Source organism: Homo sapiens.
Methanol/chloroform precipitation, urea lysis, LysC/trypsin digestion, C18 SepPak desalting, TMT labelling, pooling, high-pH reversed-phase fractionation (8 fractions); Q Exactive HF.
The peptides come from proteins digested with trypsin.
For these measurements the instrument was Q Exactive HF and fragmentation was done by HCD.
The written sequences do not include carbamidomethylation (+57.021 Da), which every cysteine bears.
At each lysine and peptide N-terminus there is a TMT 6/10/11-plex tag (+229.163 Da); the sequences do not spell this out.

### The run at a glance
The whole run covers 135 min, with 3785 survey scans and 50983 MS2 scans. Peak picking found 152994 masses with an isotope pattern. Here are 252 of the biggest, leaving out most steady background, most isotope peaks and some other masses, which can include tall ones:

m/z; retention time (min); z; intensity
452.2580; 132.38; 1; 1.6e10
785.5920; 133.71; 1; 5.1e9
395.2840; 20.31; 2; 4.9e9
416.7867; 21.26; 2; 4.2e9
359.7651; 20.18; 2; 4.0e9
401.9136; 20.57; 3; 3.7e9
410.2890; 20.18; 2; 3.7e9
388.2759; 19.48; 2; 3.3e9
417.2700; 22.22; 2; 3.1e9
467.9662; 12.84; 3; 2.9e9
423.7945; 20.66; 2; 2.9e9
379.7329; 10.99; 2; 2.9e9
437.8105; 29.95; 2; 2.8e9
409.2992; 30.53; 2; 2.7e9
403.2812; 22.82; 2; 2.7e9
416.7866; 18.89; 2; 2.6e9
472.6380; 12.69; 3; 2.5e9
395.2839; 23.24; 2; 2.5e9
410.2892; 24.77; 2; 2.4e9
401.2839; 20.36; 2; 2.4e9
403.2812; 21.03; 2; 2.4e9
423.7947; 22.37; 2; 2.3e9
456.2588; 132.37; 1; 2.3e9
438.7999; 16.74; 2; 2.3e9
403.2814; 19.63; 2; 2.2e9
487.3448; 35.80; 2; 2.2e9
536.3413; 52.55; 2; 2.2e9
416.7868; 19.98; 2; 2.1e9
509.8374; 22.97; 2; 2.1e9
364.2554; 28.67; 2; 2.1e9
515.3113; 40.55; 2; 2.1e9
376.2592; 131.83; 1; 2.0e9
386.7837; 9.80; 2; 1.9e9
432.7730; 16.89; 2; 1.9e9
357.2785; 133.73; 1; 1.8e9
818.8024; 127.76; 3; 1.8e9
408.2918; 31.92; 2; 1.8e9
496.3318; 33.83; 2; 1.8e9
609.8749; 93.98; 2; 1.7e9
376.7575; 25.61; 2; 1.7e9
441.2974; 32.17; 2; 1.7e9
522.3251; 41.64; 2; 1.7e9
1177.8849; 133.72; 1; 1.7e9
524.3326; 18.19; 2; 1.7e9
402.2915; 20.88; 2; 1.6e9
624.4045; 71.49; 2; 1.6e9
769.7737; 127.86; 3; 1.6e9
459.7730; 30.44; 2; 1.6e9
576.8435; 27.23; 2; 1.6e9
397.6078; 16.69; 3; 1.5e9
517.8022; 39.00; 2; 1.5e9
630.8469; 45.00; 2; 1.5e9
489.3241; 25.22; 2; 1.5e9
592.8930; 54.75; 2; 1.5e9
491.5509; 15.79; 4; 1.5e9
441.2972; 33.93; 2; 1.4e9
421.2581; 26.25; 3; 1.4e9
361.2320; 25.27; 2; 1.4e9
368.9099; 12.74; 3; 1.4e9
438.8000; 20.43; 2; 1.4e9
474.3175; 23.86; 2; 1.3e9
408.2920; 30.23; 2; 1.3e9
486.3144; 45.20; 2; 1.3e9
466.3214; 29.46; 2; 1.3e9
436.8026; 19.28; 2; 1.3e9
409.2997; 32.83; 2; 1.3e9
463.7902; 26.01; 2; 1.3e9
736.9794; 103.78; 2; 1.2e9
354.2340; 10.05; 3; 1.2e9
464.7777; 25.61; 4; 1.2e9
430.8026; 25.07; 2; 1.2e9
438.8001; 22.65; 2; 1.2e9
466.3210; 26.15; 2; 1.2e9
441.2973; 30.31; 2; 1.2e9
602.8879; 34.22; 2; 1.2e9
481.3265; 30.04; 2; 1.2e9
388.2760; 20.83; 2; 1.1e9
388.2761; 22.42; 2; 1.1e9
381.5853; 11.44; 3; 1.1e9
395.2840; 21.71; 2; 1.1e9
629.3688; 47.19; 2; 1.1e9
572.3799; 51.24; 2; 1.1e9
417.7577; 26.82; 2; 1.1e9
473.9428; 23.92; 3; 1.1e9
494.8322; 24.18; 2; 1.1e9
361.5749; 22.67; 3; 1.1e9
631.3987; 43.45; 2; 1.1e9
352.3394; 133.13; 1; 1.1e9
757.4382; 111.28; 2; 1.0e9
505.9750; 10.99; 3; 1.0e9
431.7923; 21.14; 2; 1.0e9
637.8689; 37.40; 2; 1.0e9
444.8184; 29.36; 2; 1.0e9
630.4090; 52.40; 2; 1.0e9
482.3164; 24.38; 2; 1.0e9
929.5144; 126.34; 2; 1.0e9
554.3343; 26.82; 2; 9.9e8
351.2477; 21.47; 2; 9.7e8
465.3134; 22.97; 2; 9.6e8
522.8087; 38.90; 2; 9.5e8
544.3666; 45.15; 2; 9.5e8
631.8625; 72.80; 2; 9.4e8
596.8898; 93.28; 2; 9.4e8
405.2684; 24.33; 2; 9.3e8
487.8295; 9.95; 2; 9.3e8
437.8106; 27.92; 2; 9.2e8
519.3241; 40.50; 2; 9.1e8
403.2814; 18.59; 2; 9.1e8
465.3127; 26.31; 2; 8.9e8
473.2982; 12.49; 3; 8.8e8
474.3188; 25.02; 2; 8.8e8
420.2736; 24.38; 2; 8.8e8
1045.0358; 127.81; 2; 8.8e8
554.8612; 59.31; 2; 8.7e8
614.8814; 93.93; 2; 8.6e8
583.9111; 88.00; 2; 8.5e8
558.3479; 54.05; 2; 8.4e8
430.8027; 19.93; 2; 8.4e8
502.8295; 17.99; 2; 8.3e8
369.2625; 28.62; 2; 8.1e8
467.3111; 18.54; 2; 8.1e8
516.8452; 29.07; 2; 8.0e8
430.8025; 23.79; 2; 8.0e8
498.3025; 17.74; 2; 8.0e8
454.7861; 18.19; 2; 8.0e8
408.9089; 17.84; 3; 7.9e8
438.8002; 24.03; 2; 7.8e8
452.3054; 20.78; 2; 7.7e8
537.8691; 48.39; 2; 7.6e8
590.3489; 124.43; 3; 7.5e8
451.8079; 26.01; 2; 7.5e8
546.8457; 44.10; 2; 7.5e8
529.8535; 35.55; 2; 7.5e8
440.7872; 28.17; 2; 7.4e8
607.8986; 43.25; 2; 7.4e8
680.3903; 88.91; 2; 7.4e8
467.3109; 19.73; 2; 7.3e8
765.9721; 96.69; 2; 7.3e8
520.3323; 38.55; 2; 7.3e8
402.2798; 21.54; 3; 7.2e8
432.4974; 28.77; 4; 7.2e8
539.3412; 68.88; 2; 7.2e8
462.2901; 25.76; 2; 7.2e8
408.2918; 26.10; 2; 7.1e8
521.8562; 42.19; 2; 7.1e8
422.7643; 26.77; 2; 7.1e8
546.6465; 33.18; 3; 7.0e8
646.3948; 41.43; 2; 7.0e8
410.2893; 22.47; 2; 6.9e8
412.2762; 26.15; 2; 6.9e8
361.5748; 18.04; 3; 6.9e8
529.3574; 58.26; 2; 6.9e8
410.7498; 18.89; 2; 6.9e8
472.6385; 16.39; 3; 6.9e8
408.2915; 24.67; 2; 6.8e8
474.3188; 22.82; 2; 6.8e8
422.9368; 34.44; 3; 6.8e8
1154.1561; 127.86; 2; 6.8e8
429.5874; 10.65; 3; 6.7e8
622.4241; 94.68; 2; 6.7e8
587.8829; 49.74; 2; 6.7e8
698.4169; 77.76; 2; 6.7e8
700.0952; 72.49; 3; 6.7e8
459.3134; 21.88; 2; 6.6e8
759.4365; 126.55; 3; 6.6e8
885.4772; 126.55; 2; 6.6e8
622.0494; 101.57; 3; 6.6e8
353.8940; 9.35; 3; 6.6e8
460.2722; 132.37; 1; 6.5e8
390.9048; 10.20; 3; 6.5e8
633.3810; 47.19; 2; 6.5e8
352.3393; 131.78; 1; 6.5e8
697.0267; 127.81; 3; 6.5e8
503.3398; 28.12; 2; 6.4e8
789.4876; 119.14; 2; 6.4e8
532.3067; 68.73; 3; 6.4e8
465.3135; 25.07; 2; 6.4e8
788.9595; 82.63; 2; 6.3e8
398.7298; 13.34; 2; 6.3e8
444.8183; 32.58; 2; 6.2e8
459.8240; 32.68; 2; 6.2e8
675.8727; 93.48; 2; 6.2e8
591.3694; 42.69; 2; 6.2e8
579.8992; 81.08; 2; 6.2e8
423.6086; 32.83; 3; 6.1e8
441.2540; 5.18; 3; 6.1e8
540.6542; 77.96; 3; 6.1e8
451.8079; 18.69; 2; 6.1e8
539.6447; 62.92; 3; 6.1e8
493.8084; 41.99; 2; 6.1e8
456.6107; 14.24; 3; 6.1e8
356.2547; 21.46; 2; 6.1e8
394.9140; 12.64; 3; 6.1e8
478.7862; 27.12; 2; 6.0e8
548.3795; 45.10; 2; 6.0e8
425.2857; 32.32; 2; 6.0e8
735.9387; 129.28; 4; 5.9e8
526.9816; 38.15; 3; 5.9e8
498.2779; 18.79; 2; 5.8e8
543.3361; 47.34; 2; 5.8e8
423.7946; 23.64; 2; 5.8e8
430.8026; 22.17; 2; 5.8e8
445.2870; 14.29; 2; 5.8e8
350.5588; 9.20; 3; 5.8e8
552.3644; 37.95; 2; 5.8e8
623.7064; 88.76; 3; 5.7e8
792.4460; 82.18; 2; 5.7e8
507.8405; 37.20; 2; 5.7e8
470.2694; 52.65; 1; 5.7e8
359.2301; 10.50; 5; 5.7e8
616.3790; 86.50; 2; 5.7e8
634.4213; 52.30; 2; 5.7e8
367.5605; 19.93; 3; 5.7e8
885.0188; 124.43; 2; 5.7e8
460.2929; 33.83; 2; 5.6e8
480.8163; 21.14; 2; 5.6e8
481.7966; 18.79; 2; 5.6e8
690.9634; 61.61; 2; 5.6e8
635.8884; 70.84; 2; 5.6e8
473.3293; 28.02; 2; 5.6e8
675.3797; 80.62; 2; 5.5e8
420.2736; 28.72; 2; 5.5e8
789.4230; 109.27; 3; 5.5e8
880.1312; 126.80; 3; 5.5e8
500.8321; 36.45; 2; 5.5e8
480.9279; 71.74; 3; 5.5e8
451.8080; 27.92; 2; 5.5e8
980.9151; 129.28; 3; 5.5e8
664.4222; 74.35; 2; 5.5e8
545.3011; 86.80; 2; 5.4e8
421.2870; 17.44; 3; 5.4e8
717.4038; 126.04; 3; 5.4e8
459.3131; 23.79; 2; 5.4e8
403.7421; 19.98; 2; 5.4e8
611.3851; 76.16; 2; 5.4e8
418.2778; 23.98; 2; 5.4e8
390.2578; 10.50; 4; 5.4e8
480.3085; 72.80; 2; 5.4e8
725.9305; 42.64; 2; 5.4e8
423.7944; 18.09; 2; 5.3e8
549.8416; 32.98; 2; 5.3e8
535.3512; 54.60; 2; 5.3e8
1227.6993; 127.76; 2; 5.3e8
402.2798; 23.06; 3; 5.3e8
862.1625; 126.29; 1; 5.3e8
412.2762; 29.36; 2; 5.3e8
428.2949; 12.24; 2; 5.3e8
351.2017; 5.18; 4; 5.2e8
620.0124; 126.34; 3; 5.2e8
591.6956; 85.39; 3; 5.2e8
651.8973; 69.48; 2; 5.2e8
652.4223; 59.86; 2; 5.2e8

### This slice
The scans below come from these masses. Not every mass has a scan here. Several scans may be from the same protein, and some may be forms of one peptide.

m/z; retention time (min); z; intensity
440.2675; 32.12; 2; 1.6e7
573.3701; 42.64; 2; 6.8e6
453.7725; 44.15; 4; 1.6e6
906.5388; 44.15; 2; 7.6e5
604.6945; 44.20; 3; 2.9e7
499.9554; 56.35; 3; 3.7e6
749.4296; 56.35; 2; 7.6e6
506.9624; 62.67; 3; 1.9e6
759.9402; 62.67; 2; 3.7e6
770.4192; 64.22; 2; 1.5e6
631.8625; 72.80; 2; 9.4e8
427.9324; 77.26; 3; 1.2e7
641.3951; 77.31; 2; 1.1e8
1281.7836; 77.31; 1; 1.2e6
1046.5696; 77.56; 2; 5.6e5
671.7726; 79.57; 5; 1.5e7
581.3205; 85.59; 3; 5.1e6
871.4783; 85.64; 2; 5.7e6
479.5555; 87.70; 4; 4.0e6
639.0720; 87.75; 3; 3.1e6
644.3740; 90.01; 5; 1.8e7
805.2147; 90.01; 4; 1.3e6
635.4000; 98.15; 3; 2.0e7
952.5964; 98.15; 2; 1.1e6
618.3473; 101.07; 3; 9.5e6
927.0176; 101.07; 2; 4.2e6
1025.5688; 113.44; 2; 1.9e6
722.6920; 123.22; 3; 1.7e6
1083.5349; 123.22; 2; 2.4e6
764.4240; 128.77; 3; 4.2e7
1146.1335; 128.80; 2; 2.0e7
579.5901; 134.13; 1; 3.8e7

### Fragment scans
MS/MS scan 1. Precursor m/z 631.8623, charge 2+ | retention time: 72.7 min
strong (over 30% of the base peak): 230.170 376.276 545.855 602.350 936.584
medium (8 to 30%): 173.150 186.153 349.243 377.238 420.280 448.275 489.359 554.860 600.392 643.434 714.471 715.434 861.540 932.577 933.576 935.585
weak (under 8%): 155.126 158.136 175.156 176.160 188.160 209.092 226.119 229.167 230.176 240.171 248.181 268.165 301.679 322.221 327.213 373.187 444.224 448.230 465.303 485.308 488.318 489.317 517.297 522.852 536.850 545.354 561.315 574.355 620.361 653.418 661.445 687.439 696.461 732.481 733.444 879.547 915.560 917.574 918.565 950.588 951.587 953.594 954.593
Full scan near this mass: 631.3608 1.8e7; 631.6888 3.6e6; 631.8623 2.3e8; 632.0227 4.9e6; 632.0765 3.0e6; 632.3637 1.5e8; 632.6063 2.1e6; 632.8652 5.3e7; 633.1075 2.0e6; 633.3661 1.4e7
Annotated peaks: none made
Rank 1: unidentified

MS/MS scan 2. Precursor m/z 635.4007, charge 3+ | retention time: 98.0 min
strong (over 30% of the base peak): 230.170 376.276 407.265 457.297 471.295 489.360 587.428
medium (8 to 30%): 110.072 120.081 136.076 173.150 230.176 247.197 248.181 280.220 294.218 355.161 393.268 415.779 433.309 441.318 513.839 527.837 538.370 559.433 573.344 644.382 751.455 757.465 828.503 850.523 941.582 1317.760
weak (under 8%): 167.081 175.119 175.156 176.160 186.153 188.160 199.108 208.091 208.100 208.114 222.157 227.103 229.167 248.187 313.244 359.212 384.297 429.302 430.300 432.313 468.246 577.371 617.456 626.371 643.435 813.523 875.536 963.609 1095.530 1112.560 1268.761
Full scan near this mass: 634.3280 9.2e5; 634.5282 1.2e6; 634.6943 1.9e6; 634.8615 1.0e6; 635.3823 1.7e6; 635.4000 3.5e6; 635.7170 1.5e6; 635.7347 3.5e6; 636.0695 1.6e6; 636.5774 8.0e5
Annotated peaks:
ion	m/z
y1+ +K	376.276
y2+ +L	489.360
y4+ +DF	751.455
y5+ +V	850.523
y6+ +I	963.609
y9+ +PEQ	1317.760
b1+ +K	587.428
b1++	294.218
b3+ +PE	813.523
b3++	407.265
b4+ +Q	941.582
b4++	471.295
b5++ +I	527.837
b6++ +V	577.371
b7+ +D	1268.761
b7-NH3++	626.371
a1+	559.433
internal PE-CO	199.108
internal PE	227.103
internal PEQ	355.161
internal PEQI	468.246
immonium F	120.081
tag ion	230.170
Rank 1: KPEQIVDFLK (99%)
Protein: Serine/threonine-protein phosphatase 6 regulatory subunit 3 (PPP6R3, Q5H9R7)

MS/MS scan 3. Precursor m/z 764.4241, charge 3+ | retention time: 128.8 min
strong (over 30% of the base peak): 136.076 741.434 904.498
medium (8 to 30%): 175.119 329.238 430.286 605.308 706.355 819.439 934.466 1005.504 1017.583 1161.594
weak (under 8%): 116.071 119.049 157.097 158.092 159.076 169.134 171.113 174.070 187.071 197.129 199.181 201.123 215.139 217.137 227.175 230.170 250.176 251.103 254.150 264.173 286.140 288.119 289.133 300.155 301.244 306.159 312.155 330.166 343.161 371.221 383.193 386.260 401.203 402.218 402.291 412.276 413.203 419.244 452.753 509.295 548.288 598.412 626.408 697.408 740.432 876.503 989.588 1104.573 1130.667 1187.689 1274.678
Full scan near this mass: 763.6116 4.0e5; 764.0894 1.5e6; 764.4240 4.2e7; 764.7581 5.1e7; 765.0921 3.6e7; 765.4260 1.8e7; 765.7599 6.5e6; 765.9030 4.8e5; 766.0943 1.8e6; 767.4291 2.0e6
Annotated peaks:
ion	m/z
y1+ +R	175.119
y2+ +M	306.159
y3+ +L	419.244
y4+ +E	548.288
y5+ +G	605.308
y6+ +T	706.355
y7+ +L	819.439
y8+ +D	934.466
y9+ +A	1005.504
y10+ +V	1104.573
y11+ +G	1161.594
y12+ +L	1274.678
b1+ +V	329.238
b2+ +T	430.286
b4+ +PV	626.408
b5+ +D	741.434
b6+ +Y	904.498
b7+ +L	1017.583
b8+ +L	1130.667
b9+ +G	1187.689
y1-NH3+	158.092
y2-NH3+	289.133
y3-NH3+	402.218
b2-H2O+	412.276
a1+	301.244
a2+	402.291
a4+	598.412
a6+	876.503
a7+	989.588
internal GV	157.097
internal TG	159.076
internal PV-CO	169.134
internal LG	171.113
internal AD	187.071
internal PV	197.129
internal LL-CO	199.181
internal LT	215.139
internal LL	227.175
internal VAD	286.140
internal TGE	288.119
internal ADL	300.155
internal PVD	312.155
internal DLT	330.166
internal GVAD	343.161
internal ADLT	401.203
internal TPVD	413.203
immonium Y	136.076
tag ion	230.170
Rank 1: VTPVDYLLGVADLTGELMR (99%)
Protein: Translin-associated protein X (TSNAX, Q99598)

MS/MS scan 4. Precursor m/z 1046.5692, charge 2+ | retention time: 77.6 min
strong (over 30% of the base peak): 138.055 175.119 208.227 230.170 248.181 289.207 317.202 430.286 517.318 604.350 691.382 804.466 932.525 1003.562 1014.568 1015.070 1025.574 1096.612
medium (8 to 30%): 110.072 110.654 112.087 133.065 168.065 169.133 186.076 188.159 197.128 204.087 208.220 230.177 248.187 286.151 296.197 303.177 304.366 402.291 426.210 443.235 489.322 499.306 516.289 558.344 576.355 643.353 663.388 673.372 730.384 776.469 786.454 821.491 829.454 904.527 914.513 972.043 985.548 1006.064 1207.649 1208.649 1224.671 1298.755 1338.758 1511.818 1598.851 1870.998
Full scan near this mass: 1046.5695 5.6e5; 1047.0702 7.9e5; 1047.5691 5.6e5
Annotated peaks:
ion	m/z
y1+ +R	175.119
y2+ +Q	303.177
b1+ +S	317.202
b2+ +L	430.286
b3+ +S	517.318
b4+ +S	604.350
b5+ +S	691.382
b6+ +L	804.466
b7+ +Q	932.525
b8+ +A	1003.562
b11+ +PVV	1298.755
y2-NH3+	286.151
y4-CH4SO+	443.235
y6-CH4SO+	643.353
y7-CH4SO+	730.384
y8-CH4SO+	829.454
y10-CH4SO+	1025.574
y11-CH4SO+	1096.612
y12-CH4SO+	1224.671
y15-CH4SO+	1511.818
y16-CH4SO+	1598.851
b3-H2O+	499.306
b5-H2O+	673.372
b6-H2O+	786.454
b7-H2O+	914.513
b8-H2O+	985.548
a1+	289.207
a2+	402.291
a3+	489.322
a4+	576.355
a5+	663.388
a6+	776.469
a7+	904.527
parent-CH4SO++	1014.568
internal PV-CO	169.133
internal PV	197.128
internal PVV	296.197
immonium R-NH3	112.087
tag ion	230.170
parent-CH4SO++ 13C	1015.070
Rank 1: SLSSSLQAPVVSTVGM(ox)QR (99%)
Protein: Keratin, type I cytoskeletal 20 (KRT20, P35900) (or a close relative)

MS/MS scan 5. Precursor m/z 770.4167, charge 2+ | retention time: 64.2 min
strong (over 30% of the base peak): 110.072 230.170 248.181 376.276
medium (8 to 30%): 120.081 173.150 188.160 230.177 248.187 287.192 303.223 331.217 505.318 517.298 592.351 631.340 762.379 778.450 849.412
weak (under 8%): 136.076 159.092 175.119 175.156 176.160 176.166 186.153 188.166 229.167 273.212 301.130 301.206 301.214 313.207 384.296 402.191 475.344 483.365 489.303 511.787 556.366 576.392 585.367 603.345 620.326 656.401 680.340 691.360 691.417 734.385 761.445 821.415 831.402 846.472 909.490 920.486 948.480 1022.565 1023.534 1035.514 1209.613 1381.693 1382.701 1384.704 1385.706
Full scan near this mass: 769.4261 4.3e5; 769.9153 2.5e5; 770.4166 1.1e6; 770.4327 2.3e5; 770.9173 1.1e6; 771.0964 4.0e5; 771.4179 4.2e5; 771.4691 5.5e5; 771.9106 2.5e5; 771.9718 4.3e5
Annotated peaks:
ion	m/z
y1+ +K	376.276
y2+ +E	505.318
y3+ +S	592.351
y4+ +V	691.417
y5+ +S	778.450
y6+ +M	909.490
y7+ +N	1023.534
y8+ +W	1209.613
b1+ +T	331.217
b2+ +W	517.298
b3+ +N	631.340
b4+ +M	762.379
b5+ +S	849.412
b6+ +V	948.480
b7+ +S	1035.514
b5-H2O+	831.402
a1+	303.223
a2+	489.303
a3+	603.345
a4+	734.385
a5+	821.415
a6+	920.486
immonium W	159.092
tag ion	230.170
Rank 1: TWNMSVSEK (99%)
Protein: Threonine synthase-like 1 (THNSL1, Q8IYQ7)

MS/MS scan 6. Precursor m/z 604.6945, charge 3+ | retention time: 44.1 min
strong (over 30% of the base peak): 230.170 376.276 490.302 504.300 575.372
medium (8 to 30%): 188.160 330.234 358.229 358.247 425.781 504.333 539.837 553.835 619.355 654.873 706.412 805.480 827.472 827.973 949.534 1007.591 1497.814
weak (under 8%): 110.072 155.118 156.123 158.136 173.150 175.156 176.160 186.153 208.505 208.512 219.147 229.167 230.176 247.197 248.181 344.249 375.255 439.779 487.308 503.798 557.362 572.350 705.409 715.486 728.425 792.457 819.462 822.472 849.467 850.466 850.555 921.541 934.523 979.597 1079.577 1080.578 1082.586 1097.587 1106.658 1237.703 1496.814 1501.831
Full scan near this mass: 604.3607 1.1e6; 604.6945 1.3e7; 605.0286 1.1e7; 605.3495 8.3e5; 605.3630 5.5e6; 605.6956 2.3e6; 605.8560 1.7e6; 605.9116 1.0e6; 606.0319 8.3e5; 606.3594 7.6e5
Annotated peaks:
ion	m/z
y1+ +K	376.276
y2+ +Q	504.333
y3+ +A	575.372
y4+ +M	706.412
y5+ +V	805.480
y6+ +E	934.523
y7+ +Y	1097.587
b1+ +Q	358.229
b2+ +K	715.486
b2++	358.247
b3++ +Y	439.779
b4+ +E	1007.591
b4++	504.300
b5+ +V	1106.658
b5++	553.835
b6+ +M	1237.703
b6++	619.355
b7++ +A	654.873
y2-NH3+	487.308
y3-H2O+	557.362
y7-H2O+	1079.577
a1+	330.234
a3+	850.555
a4+	979.597
tag ion	230.170
Rank 1: QKYEVMAQK (99%)
Protein: Keratin, type I cytoskeletal 20 (KRT20, P35900) (or a close relative)

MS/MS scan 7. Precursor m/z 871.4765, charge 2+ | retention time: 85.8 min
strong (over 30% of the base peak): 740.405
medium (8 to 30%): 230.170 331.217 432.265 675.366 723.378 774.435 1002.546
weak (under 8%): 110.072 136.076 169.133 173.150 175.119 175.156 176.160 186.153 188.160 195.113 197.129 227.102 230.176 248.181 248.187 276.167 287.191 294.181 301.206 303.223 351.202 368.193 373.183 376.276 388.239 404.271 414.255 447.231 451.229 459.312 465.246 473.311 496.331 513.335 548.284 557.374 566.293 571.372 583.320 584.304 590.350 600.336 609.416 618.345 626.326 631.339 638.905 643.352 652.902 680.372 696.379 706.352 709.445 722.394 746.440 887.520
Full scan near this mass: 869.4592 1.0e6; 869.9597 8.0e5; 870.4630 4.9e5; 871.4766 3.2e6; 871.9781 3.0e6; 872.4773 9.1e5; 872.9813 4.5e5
Annotated peaks:
ion	m/z
y1+ +R	175.119
y2+ +T	276.167
y4+ +GN	447.231
y6+ +PV	643.352
y7+ +P	740.405
b1+ +T	331.217
b2+ +T	432.265
b3+ +W	618.345
b4+ +G	675.366
b5+ +V	774.435
b6+ +L	887.520
b7+ +D	1002.546
y3-NH3+	373.183
y6-NH3+	626.326
y7-H2O+	722.394
y7-NH3+	723.378
b2-H2O+	414.255
b3-H2O+	600.336
a1+	303.223
a2+	404.271
a3+	590.350
a5+	746.440
internal PV-CO	169.133
internal PP	195.113
internal PV	197.129
internal PPV	294.181
internal PPVG	351.202
internal PVGN	368.193
internal PPVGN	465.246
internal PPVGNT	566.293
tag ion	230.170
Rank 1: TTWGVLDPPVGNTR (99%)
Protein: Serine/threonine-protein phosphatase 6 regulatory subunit 3 (PPP6R3, Q5H9R7)

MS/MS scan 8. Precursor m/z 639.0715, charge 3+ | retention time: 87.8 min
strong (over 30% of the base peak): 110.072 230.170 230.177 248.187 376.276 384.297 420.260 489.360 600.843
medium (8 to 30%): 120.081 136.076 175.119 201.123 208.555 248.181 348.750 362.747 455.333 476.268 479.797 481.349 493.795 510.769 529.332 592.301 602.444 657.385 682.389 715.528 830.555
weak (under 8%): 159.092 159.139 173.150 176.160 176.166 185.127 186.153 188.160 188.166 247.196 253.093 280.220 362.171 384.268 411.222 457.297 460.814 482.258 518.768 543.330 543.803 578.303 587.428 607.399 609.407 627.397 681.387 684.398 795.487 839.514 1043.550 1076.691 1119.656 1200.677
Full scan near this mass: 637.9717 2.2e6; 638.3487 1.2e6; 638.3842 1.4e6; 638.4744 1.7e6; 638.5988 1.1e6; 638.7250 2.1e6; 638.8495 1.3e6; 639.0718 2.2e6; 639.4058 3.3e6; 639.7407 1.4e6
Annotated peaks:
ion	m/z
y1+ +K	376.276
y2+ +I	489.360
y3+ +I	602.444
y4+ +L	715.528
y5+ +D	830.555
y7+ +FV	1076.691
b1+ +K	587.428
b2++ +H	362.747
b3+ +D	839.514
b3++	420.260
b4++ +F	493.795
b5++ +V	543.330
b6+ +D	1200.677
b6++	600.843
b7++ +L	657.385
internal HD	253.093
internal DFV	362.171
immonium H	110.072
immonium F	120.081
tag ion	230.170
Rank 1: KHDFVDLIIK (99%)
Protein: Serine/threonine-protein phosphatase 6 regulatory subunit 3 (PPP6R3, Q5H9R7)

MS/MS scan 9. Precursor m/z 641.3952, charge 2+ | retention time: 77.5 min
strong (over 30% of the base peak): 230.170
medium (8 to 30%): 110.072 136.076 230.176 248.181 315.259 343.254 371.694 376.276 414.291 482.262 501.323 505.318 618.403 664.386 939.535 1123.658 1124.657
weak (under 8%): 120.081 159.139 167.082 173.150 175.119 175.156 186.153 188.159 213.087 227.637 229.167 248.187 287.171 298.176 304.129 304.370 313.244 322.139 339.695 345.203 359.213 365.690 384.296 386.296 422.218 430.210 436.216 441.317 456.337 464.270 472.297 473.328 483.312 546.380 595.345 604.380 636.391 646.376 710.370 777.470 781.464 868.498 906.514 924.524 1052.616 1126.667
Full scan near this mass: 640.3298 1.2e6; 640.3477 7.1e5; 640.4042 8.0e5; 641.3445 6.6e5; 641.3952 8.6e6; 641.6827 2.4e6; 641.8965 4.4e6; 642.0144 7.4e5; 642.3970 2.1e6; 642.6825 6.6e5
Annotated peaks:
ion	m/z
y1+ +K	376.276
y2+ +E	505.318
y3+ +L	618.403
y4+ +Y	781.464
y5+ +S	868.498
y6+ +A	939.535
b1+ +L	343.254
b2+ +A	414.291
b3+ +S	501.323
b4+ +Y	664.386
b5+ +L	777.470
b6+ +E	906.514
b3-H2O+	483.312
b4-H2O+	646.376
a1+	315.259
a2+	386.296
a3+	473.328
a4+	636.391
internal ASY-H2O	304.129
internal ASY	322.139
immonium Y	136.076
tag ion	230.170
Rank 1: LASYLEK (99%)
Protein: Keratin, type I cytoskeletal 20 (KRT20, P35900) (or a close relative)

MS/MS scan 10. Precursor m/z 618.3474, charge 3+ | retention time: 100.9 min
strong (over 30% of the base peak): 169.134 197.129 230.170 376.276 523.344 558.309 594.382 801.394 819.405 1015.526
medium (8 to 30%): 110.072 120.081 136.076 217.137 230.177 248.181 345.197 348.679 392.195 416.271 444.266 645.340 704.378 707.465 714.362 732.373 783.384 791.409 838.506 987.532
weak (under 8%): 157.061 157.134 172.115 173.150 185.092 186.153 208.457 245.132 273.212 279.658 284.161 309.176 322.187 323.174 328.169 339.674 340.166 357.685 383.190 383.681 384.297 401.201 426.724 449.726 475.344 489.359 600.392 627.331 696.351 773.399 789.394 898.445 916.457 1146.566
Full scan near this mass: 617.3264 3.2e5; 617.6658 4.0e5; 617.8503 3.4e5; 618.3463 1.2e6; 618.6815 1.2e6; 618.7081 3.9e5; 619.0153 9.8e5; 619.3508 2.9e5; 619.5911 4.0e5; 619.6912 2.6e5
Annotated peaks:
ion	m/z
y1+ +K	376.276
y2+ +F	523.344
y3+ +A	594.382
y4+ +L	707.465
y5+ +M	838.506
b1+ +D	345.197
b2+ +V	444.266
b3+ +N	558.309
b4+ +S	645.340
b5+ +S	732.373
b6+ +S	819.405
b7+ +P	916.457
b8+ +V	1015.526
b9+ +M	1146.566
b4-H2O+	627.331
b5-H2O+	714.362
b6-H2O+	801.394
b7-H2O+	898.445
a2+	416.271
a5+	704.378
a6+	791.409
a8+	987.532
internal PV-CO	169.134
internal SP	185.092
internal PV	197.129
internal ML-CO	217.137
internal ML	245.132
internal SPV	284.161
internal PVM	328.169
immonium F	120.081
tag ion	230.170
Rank 1: DVNSSSPVMLAFK (99%)
Protein: Translin-associated protein X (TSNAX, Q99598)

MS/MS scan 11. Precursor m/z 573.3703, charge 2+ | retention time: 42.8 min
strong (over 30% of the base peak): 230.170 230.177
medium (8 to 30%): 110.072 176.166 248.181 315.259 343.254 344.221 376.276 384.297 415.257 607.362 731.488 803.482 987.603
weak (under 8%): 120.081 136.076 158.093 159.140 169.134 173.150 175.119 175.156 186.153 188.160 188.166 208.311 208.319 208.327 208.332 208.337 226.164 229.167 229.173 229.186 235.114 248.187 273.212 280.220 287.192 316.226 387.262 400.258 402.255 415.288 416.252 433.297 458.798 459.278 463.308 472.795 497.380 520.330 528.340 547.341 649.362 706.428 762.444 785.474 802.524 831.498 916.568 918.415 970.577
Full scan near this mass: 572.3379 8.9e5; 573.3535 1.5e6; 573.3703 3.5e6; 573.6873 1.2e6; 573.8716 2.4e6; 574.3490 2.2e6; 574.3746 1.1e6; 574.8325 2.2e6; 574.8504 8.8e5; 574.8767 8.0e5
Annotated peaks:
ion	m/z
y1+ +K	376.276
y2+ +S	463.308
y3+ +G	520.330
y4+ +S	607.362
y5+ +V	706.428
y6+ +P	803.482
b1+ +I	343.254
y6-H2O+	785.474
a1+	315.259
tag ion	230.170
Rank 1: IPVSGSK (99%)
Protein: Cytochrome c oxidase assembly factor 1 homolog (COA1, Q9GZY4)

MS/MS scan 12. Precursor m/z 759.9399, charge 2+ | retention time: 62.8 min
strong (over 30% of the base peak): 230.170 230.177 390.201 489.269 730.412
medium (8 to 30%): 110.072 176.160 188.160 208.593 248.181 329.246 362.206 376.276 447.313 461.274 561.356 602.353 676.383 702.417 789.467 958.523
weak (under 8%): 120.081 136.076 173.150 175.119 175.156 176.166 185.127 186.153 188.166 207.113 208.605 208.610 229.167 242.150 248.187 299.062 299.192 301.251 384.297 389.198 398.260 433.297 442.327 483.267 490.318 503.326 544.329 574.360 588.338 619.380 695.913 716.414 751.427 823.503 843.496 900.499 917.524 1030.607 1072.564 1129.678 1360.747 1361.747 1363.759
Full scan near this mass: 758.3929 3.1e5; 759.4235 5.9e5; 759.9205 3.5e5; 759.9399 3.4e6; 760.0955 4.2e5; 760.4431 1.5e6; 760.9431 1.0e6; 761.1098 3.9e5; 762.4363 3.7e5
Annotated peaks:
ion	m/z
y1+ +K	376.276
y2+ +A	447.313
y3+ +N	561.356
y4+ +D	676.383
y5+ +I	789.467
y6+ +Q	917.524
y7+ +L	1030.607
y8+ +V	1129.678
b1+ +C	390.201
b2+ +V	489.269
b3+ +L	602.353
b4+ +Q	730.412
b5+ +I	843.496
b6+ +D	958.523
b7+ +N	1072.564
y3-NH3+	544.329
y6-NH3+	900.499
a1+	362.206
a2+	461.274
a3+	574.360
a4+	702.417
parent-NH3++	751.427
internal LQ	242.150
tag ion	230.170
Rank 1: CVLQIDNAK (99%)
Protein: Keratin, type I cytoskeletal 20 (KRT20, P35900) (or a close relative)

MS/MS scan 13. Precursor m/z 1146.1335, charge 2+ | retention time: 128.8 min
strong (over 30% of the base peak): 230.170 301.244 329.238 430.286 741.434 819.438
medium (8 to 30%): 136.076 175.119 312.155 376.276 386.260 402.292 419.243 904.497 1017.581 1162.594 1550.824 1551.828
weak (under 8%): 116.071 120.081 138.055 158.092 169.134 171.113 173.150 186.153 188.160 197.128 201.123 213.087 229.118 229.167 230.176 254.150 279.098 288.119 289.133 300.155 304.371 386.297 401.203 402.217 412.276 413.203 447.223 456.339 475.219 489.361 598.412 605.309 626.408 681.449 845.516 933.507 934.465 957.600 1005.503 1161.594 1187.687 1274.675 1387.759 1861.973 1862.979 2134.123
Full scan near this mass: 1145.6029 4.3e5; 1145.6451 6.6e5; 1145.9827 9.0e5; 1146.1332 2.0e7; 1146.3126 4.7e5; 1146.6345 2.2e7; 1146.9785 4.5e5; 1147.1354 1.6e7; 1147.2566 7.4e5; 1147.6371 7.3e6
Same neutral mass as scan 3, at another charge and at about the same time. Shared peaks include that scan's y1+, y3+, y5+, y7+, y8+, y9+, y11+ and y12+.
Annotated peaks:
ion	m/z
y1+ +R	175.119
y3+ +LM	419.243
y5+ +GE	605.309
y7+ +LT	819.438
y8+ +D	934.465
y9+ +A	1005.503
y11+ +GV	1161.594
y12+ +L	1274.675
y13+ +L	1387.759
y14+ +Y	1550.824
y17+ +PVD	1861.973
b1+ +V	329.238
b2+ +T	430.286
b4+ +PV	626.408
b5+ +D	741.434
b6+ +Y	904.497
b7+ +L	1017.581
b9+ +LG	1187.687
y1-NH3+	158.092
y2-NH3+	289.133
y3-NH3+	402.217
b2-H2O+	412.276
a1+	301.244
a2+	402.292
a4+	598.412
internal PV-CO	169.134
internal LG	171.113
internal PV	197.128
internal DL-CO	201.123
internal DL	229.118
internal DY	279.098
internal TGE	288.119
internal ADL	300.155
internal PVD	312.155
internal ADLT	401.203
internal TPVD	413.203
internal PVDY	475.219
immonium Y	136.076
tag ion	230.170
y11+ 13C	1162.594
y14+ 13C	1551.828
y17+ 13C	1862.979
Rank 1: VTPVDYLLGVADLTGELMR (99%)
Protein: Translin-associated protein X (TSNAX, Q99598)

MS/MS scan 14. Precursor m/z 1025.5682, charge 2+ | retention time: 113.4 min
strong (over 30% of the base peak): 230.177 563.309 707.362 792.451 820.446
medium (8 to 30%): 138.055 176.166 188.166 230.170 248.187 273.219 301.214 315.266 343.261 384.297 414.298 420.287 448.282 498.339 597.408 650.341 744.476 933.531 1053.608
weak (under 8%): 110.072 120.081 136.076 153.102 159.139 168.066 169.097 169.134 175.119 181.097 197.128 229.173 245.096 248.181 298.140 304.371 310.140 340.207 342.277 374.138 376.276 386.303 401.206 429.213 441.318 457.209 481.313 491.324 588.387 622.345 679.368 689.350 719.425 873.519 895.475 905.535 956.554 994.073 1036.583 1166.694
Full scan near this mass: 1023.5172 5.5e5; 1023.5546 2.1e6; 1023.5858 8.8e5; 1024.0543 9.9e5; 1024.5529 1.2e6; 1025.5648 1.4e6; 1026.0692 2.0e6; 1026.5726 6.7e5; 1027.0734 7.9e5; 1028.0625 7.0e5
Annotated peaks: none made
Rank 1: no reliable match

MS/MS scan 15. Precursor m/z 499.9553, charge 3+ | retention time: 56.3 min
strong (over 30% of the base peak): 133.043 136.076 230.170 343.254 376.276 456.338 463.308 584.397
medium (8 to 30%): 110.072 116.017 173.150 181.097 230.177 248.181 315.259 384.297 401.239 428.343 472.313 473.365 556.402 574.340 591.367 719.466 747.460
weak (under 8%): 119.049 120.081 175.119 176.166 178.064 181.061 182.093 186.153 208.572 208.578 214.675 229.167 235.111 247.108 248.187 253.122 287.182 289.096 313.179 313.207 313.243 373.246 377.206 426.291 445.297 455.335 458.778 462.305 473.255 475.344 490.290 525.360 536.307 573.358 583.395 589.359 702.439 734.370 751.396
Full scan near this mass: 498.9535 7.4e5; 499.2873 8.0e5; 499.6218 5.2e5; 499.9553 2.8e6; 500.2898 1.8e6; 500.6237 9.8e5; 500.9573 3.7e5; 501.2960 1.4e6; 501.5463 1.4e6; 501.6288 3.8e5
Annotated peaks:
ion	m/z
y1+ +K	376.276
y2+ +S	463.308
y3+ +Q	591.367
y4+ +C	751.396
b1+ +L	343.254
b2+ +I	456.338
b3+ +Q	584.397
b4+ +Y	747.460
y2-H2O+	445.297
y3-H2O+	573.358
y3-NH3+	574.340
y3-H2O++	287.182
y4-NH3+	734.370
a1+	315.259
a2+	428.343
a3+	556.402
a4+	719.466
internal CQ	289.096
immonium C(cam)	133.043
immonium Y	136.076
tag ion	230.170
Rank 1: LIQYCQSK (99%)
Protein: Aldo-keto reductase family 1 member B1 (AKR1B1, P15121)

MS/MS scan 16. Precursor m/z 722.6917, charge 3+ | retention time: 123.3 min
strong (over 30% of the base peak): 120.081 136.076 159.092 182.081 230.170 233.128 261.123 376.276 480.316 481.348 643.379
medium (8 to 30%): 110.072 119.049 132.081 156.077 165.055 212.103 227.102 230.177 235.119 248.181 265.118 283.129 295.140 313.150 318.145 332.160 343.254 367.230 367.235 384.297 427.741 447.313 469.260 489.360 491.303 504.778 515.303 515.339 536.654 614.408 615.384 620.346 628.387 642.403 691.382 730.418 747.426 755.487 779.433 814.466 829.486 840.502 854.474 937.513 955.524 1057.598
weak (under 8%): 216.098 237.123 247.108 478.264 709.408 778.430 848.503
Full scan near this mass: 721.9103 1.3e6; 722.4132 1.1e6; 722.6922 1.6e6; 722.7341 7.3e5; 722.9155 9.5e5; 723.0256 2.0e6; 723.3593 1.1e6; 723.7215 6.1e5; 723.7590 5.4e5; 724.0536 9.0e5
Annotated peaks:
ion	m/z
y1+ +Y	182.081
y2+ +T	283.129
b1+ +H	367.230
b2+ +L	480.316
b3+ +Y	643.379
b5+ +PN	854.474
b5++	427.741
b6+ +T	955.524
b6++	478.264
y2-H2O+	265.118
b6-H2O+	937.513
b6-H2O++	469.260
a3+	615.384
internal PN	212.103
internal NT	216.098
internal YP-CO	233.128
internal YP	261.123
internal PNT-H2O	295.140
internal PNT	313.150
internal PYA	332.160
immonium H	110.072
immonium F	120.081
immonium Y	136.076
immonium W	159.092
tag ion	230.170
Rank 1: HLYPNTPYAYTFWTY (99%)
Protein: DNA repair nuclease/redox regulator APEX1 (APEX1, P27695)

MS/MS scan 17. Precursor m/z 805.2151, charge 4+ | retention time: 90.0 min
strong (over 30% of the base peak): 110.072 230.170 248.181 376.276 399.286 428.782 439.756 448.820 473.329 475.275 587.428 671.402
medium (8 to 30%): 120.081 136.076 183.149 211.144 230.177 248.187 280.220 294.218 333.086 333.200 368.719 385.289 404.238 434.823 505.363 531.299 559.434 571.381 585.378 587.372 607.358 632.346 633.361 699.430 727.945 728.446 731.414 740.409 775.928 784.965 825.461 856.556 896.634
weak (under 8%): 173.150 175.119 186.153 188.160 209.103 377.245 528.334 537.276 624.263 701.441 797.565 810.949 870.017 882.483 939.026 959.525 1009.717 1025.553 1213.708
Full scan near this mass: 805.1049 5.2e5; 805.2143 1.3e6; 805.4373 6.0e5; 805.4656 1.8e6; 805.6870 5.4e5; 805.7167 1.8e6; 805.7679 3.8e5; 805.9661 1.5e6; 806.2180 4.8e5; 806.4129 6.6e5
Annotated peaks:
ion	m/z
y1+ +K	376.276
y2+ +P	473.329
y3+ +N	587.372
y5+ +LR	856.556
y5++	428.782
y8+ +EID	1213.708
y8++	607.358
y10++ +HE	740.409
y11++ +A	775.928
y12++ +V	825.461
y13++ +N	882.483
y14++ +L	939.026
b1+ +K	587.428
b1++	294.218
b3+ +PL	797.565
b3++	399.286
b4+ +V	896.634
b4++	448.820
b5+ +L	1009.717
b5++	505.363
b6++ +C	585.378
b8++ +GD	671.402
b9++ +L	727.945
b10++ +N	784.965
b12++ +VA	870.017
a1+	559.434
internal PL-CO	183.149
internal AH	209.103
internal PL	211.144
internal CGD	333.086
immonium H	110.072
tag ion	230.170
b9++ 13C	728.446
Rank 1: KPLVLCGDLNVAHEEIDLRNPK (99%)
Protein: DNA repair nuclease/redox regulator APEX1 (APEX1, P27695)

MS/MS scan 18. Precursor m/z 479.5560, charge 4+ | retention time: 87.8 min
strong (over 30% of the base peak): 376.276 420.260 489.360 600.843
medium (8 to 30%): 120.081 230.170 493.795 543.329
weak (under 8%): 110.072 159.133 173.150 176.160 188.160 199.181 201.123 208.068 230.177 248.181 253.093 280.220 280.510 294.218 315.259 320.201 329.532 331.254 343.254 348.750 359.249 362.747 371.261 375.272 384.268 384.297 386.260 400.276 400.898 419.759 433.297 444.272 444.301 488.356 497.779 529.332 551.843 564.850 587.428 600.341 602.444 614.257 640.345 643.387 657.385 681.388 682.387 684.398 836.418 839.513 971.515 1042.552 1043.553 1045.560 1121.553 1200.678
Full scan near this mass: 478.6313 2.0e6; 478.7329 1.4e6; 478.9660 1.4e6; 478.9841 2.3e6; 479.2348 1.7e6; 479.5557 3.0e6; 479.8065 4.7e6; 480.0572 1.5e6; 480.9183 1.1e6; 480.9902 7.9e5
The same neutral mass as scan 8, at another charge and at about the same time. The peaks in common include that scan's b4++, b5++, b6+, b6++, b7++, y1+, y2+ and y3+.
Annotated peaks:
ion	m/z
y1+ +K	376.276
y2+ +I	489.360
y3+ +I	602.444
b1+ +K	587.428
b1++	294.218
b2++ +H	362.747
b3+ +D	839.513
b3++	420.260
b3+++	280.510
b4++ +F	493.795
b4+++	329.532
b5++ +V	543.329
b6+ +D	1200.678
b6++	600.843
b6+++	400.898
b7++ +L	657.385
y1-NH3+	359.249
internal HD	253.093
immonium H	110.072
immonium F	120.081
tag ion	230.170
Rank 1: KHDFVDLIIK (99%)
Protein: Serine/threonine-protein phosphatase 6 regulatory subunit 3 (PPP6R3, Q5H9R7)

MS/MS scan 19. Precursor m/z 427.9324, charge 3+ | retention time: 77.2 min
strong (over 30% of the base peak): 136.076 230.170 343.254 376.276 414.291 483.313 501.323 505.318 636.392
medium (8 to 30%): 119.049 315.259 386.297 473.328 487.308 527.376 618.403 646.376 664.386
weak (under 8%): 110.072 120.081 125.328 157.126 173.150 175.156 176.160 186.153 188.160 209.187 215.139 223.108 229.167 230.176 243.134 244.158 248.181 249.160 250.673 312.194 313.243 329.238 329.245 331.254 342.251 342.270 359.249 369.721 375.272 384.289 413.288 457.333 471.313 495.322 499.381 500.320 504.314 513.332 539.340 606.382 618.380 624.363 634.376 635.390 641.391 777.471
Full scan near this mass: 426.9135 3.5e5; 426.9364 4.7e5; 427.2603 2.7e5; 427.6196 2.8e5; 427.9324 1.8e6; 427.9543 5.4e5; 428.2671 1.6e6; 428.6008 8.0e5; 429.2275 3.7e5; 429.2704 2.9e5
Same neutral mass as scan 9, in a different charge state and at about the same time. The peaks in common include that scan's b1+, b2+, b3+, b4+, b5+, y1+, y2+ and y3+.
Annotated peaks:
ion	m/z
y1+ +K	376.276
y2+ +E	505.318
y3+ +L	618.403
b1+ +L	343.254
b2+ +A	414.291
b3+ +S	501.323
b4+ +Y	664.386
b5+ +L	777.471
y1-NH3+	359.249
y2-H2O+	487.308
y2-H2O++	244.158
b3-H2O+	483.313
b4-H2O+	646.376
a1+	315.259
a2+	386.297
a3+	473.328
a4+	636.392
parent++	641.391
internal LE-CO	215.139
internal LE	243.134
immonium Y	136.076
tag ion	230.170
Rank 1: LASYLEK (98%)
Protein: Keratin, type I cytoskeletal 20 (KRT20, P35900) (or a close relative)

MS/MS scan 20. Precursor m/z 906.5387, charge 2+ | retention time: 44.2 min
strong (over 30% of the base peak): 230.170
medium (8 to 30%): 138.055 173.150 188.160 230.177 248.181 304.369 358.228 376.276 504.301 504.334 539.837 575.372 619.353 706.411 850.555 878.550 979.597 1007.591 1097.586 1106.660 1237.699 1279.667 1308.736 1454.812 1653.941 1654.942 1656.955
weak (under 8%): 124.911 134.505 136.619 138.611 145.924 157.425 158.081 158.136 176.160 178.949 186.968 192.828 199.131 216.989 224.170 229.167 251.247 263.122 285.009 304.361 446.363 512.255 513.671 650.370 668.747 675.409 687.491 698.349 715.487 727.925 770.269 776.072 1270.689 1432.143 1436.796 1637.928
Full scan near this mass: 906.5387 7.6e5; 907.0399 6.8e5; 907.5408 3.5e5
The same neutral mass as scan 6, at another charge and at about the same time. The peaks in common include that scan's b5+, b6+, b6++, y1+, y2+, y3+, y4+ and y7+.
Annotated peaks:
ion	m/z
y1+ +K	376.276
y2+ +Q	504.334
y3+ +A	575.372
y4+ +M	706.411
y7+ +YEV	1097.586
y8++ +K	727.925
b1+ +Q	358.228
b2+ +K	715.487
b3+ +Y	878.550
b4+ +E	1007.591
b4++	504.301
b5+ +V	1106.660
b6+ +M	1237.699
b6++	619.353
b7+ +A	1308.736
b8+ +Q	1436.796
a2+	687.491
a3+	850.555
a4+	979.597
internal KYE	650.370
tag ion	230.170
Rank 1: QKYEVMAQK (99%)
Protein: Keratin, type I cytoskeletal 20 (KRT20, P35900) (or a close relative)

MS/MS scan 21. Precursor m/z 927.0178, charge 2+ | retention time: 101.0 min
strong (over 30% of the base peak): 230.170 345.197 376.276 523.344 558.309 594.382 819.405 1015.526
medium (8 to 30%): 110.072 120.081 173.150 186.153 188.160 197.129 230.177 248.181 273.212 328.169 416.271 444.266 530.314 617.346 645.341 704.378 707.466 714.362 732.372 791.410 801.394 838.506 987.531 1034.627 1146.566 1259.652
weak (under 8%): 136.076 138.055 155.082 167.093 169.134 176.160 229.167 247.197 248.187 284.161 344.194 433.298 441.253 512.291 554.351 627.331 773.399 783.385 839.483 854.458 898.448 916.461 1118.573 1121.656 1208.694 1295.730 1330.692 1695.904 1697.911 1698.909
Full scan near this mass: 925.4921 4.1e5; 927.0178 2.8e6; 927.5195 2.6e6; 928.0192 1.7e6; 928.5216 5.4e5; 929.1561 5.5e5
The same neutral mass as scan 10, at another charge and at about the same time. Recurring here: scan 10's b7+, b8+, b9+, y1+, y2+, y3+, y4+ and y5+.
Annotated peaks:
ion	m/z
y1+ +K	376.276
y2+ +F	523.344
y3+ +A	594.382
y4+ +L	707.466
y5+ +M	838.506
y7+ +PV	1034.627
y8+ +S	1121.656
y9+ +S	1208.694
y10+ +S	1295.730
b1+ +D	345.197
b2+ +V	444.266
b3+ +N	558.309
b4+ +S	645.341
b5+ +S	732.372
b6+ +S	819.405
b7+ +P	916.461
b8+ +V	1015.526
b9+ +M	1146.566
b10+ +L	1259.652
b11+ +A	1330.692
b4-H2O+	627.331
b5-H2O+	714.362
b6-H2O+	801.394
b7-H2O+	898.448
a2+	416.271
a3+	530.314
a4+	617.346
a5+	704.378
a6+	791.410
a8+	987.531
a9+	1118.573
internal PV-CO	169.134
internal PV	197.129
internal SPV	284.161
internal PVM	328.169
internal PVML	441.253
internal PVMLA	512.291
immonium F	120.081
tag ion	230.170
Rank 1: DVNSSSPVMLAFK (99%)
Protein: Translin-associated protein X (TSNAX, Q99598)

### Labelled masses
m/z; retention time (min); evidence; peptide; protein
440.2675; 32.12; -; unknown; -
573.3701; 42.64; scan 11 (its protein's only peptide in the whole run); IPVSGSK; COA1 (rests on one peptide)
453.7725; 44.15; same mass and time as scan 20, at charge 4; QKYEVMAQK; KRT20 (or a close relative)
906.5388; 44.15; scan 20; QKYEVMAQK; KRT20 (or a close relative)
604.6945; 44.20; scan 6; QKYEVMAQK; KRT20 (or a close relative)
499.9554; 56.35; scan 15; LIQYCQSK; AKR1B1
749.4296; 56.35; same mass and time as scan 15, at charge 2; LIQYCQSK; AKR1B1
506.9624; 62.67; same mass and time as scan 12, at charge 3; CVLQIDNAK; KRT20 (or a close relative)
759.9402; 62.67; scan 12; CVLQIDNAK; KRT20 (or a close relative)
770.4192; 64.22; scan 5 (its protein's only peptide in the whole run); TWNMSVSEK; THNSL1 (rests on one peptide)
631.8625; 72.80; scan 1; unknown; -
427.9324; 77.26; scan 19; LASYLEK; KRT20 (or a close relative)
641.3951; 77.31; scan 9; LASYLEK; KRT20 (or a close relative)
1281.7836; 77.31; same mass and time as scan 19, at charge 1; LASYLEK; KRT20 (or a close relative)
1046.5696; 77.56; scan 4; SLSSSLQAPVVSTVGM(ox)QR; KRT20 (or a close relative)
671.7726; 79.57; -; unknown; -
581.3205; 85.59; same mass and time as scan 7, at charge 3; TTWGVLDPPVGNTR; PPP6R3
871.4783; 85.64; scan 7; TTWGVLDPPVGNTR; PPP6R3
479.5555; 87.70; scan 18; KHDFVDLIIK; PPP6R3
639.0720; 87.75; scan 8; KHDFVDLIIK; PPP6R3
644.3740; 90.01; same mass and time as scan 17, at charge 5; KPLVLCGDLNVAHEEIDLRNPK; APEX1
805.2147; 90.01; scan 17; KPLVLCGDLNVAHEEIDLRNPK; APEX1
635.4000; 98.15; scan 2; KPEQIVDFLK; PPP6R3
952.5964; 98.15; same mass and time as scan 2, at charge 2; KPEQIVDFLK; PPP6R3
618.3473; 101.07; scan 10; DVNSSSPVMLAFK; TSNAX
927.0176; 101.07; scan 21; DVNSSSPVMLAFK; TSNAX
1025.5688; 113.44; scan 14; unknown; -
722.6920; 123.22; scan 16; HLYPNTPYAYTFWTY; APEX1
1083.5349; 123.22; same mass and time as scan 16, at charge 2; HLYPNTPYAYTFWTY; APEX1
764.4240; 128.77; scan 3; VTPVDYLLGVADLTGELMR; TSNAX
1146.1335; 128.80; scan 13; VTPVDYLLGVADLTGELMR; TSNAX
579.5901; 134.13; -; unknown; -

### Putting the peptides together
- Scans 2, 7, 8 and 18: 3 peptides of Serine/threonine-protein phosphatase 6 regulatory subunit 3 (PPP6R3, Q5H9R7). These scans cover residues 135-144, 146-155 and 331-344 of its 873 residues.
- Scans 3, 10, 13 and 21: 2 peptides of Translin-associated protein X (TSNAX, Q99598). These scans cover residues 28-40 and 182-200 of its 290 residues.
- Scans 4, 6, 9, 12, 19 and 20: 4 peptides of Keratin, type I cytoskeletal 20 (KRT20, P35900). These scans cover residues 11-28, 81-87, 141-149 and 244-252 of its 424 residues. 1 of the peptides could also come from a close relative.
- Scans 16 and 17: 2 peptides of DNA repair nuclease/redox regulator APEX1 (APEX1, P27695). These scans cover residues 203-224 and 255-269 of its 318 residues.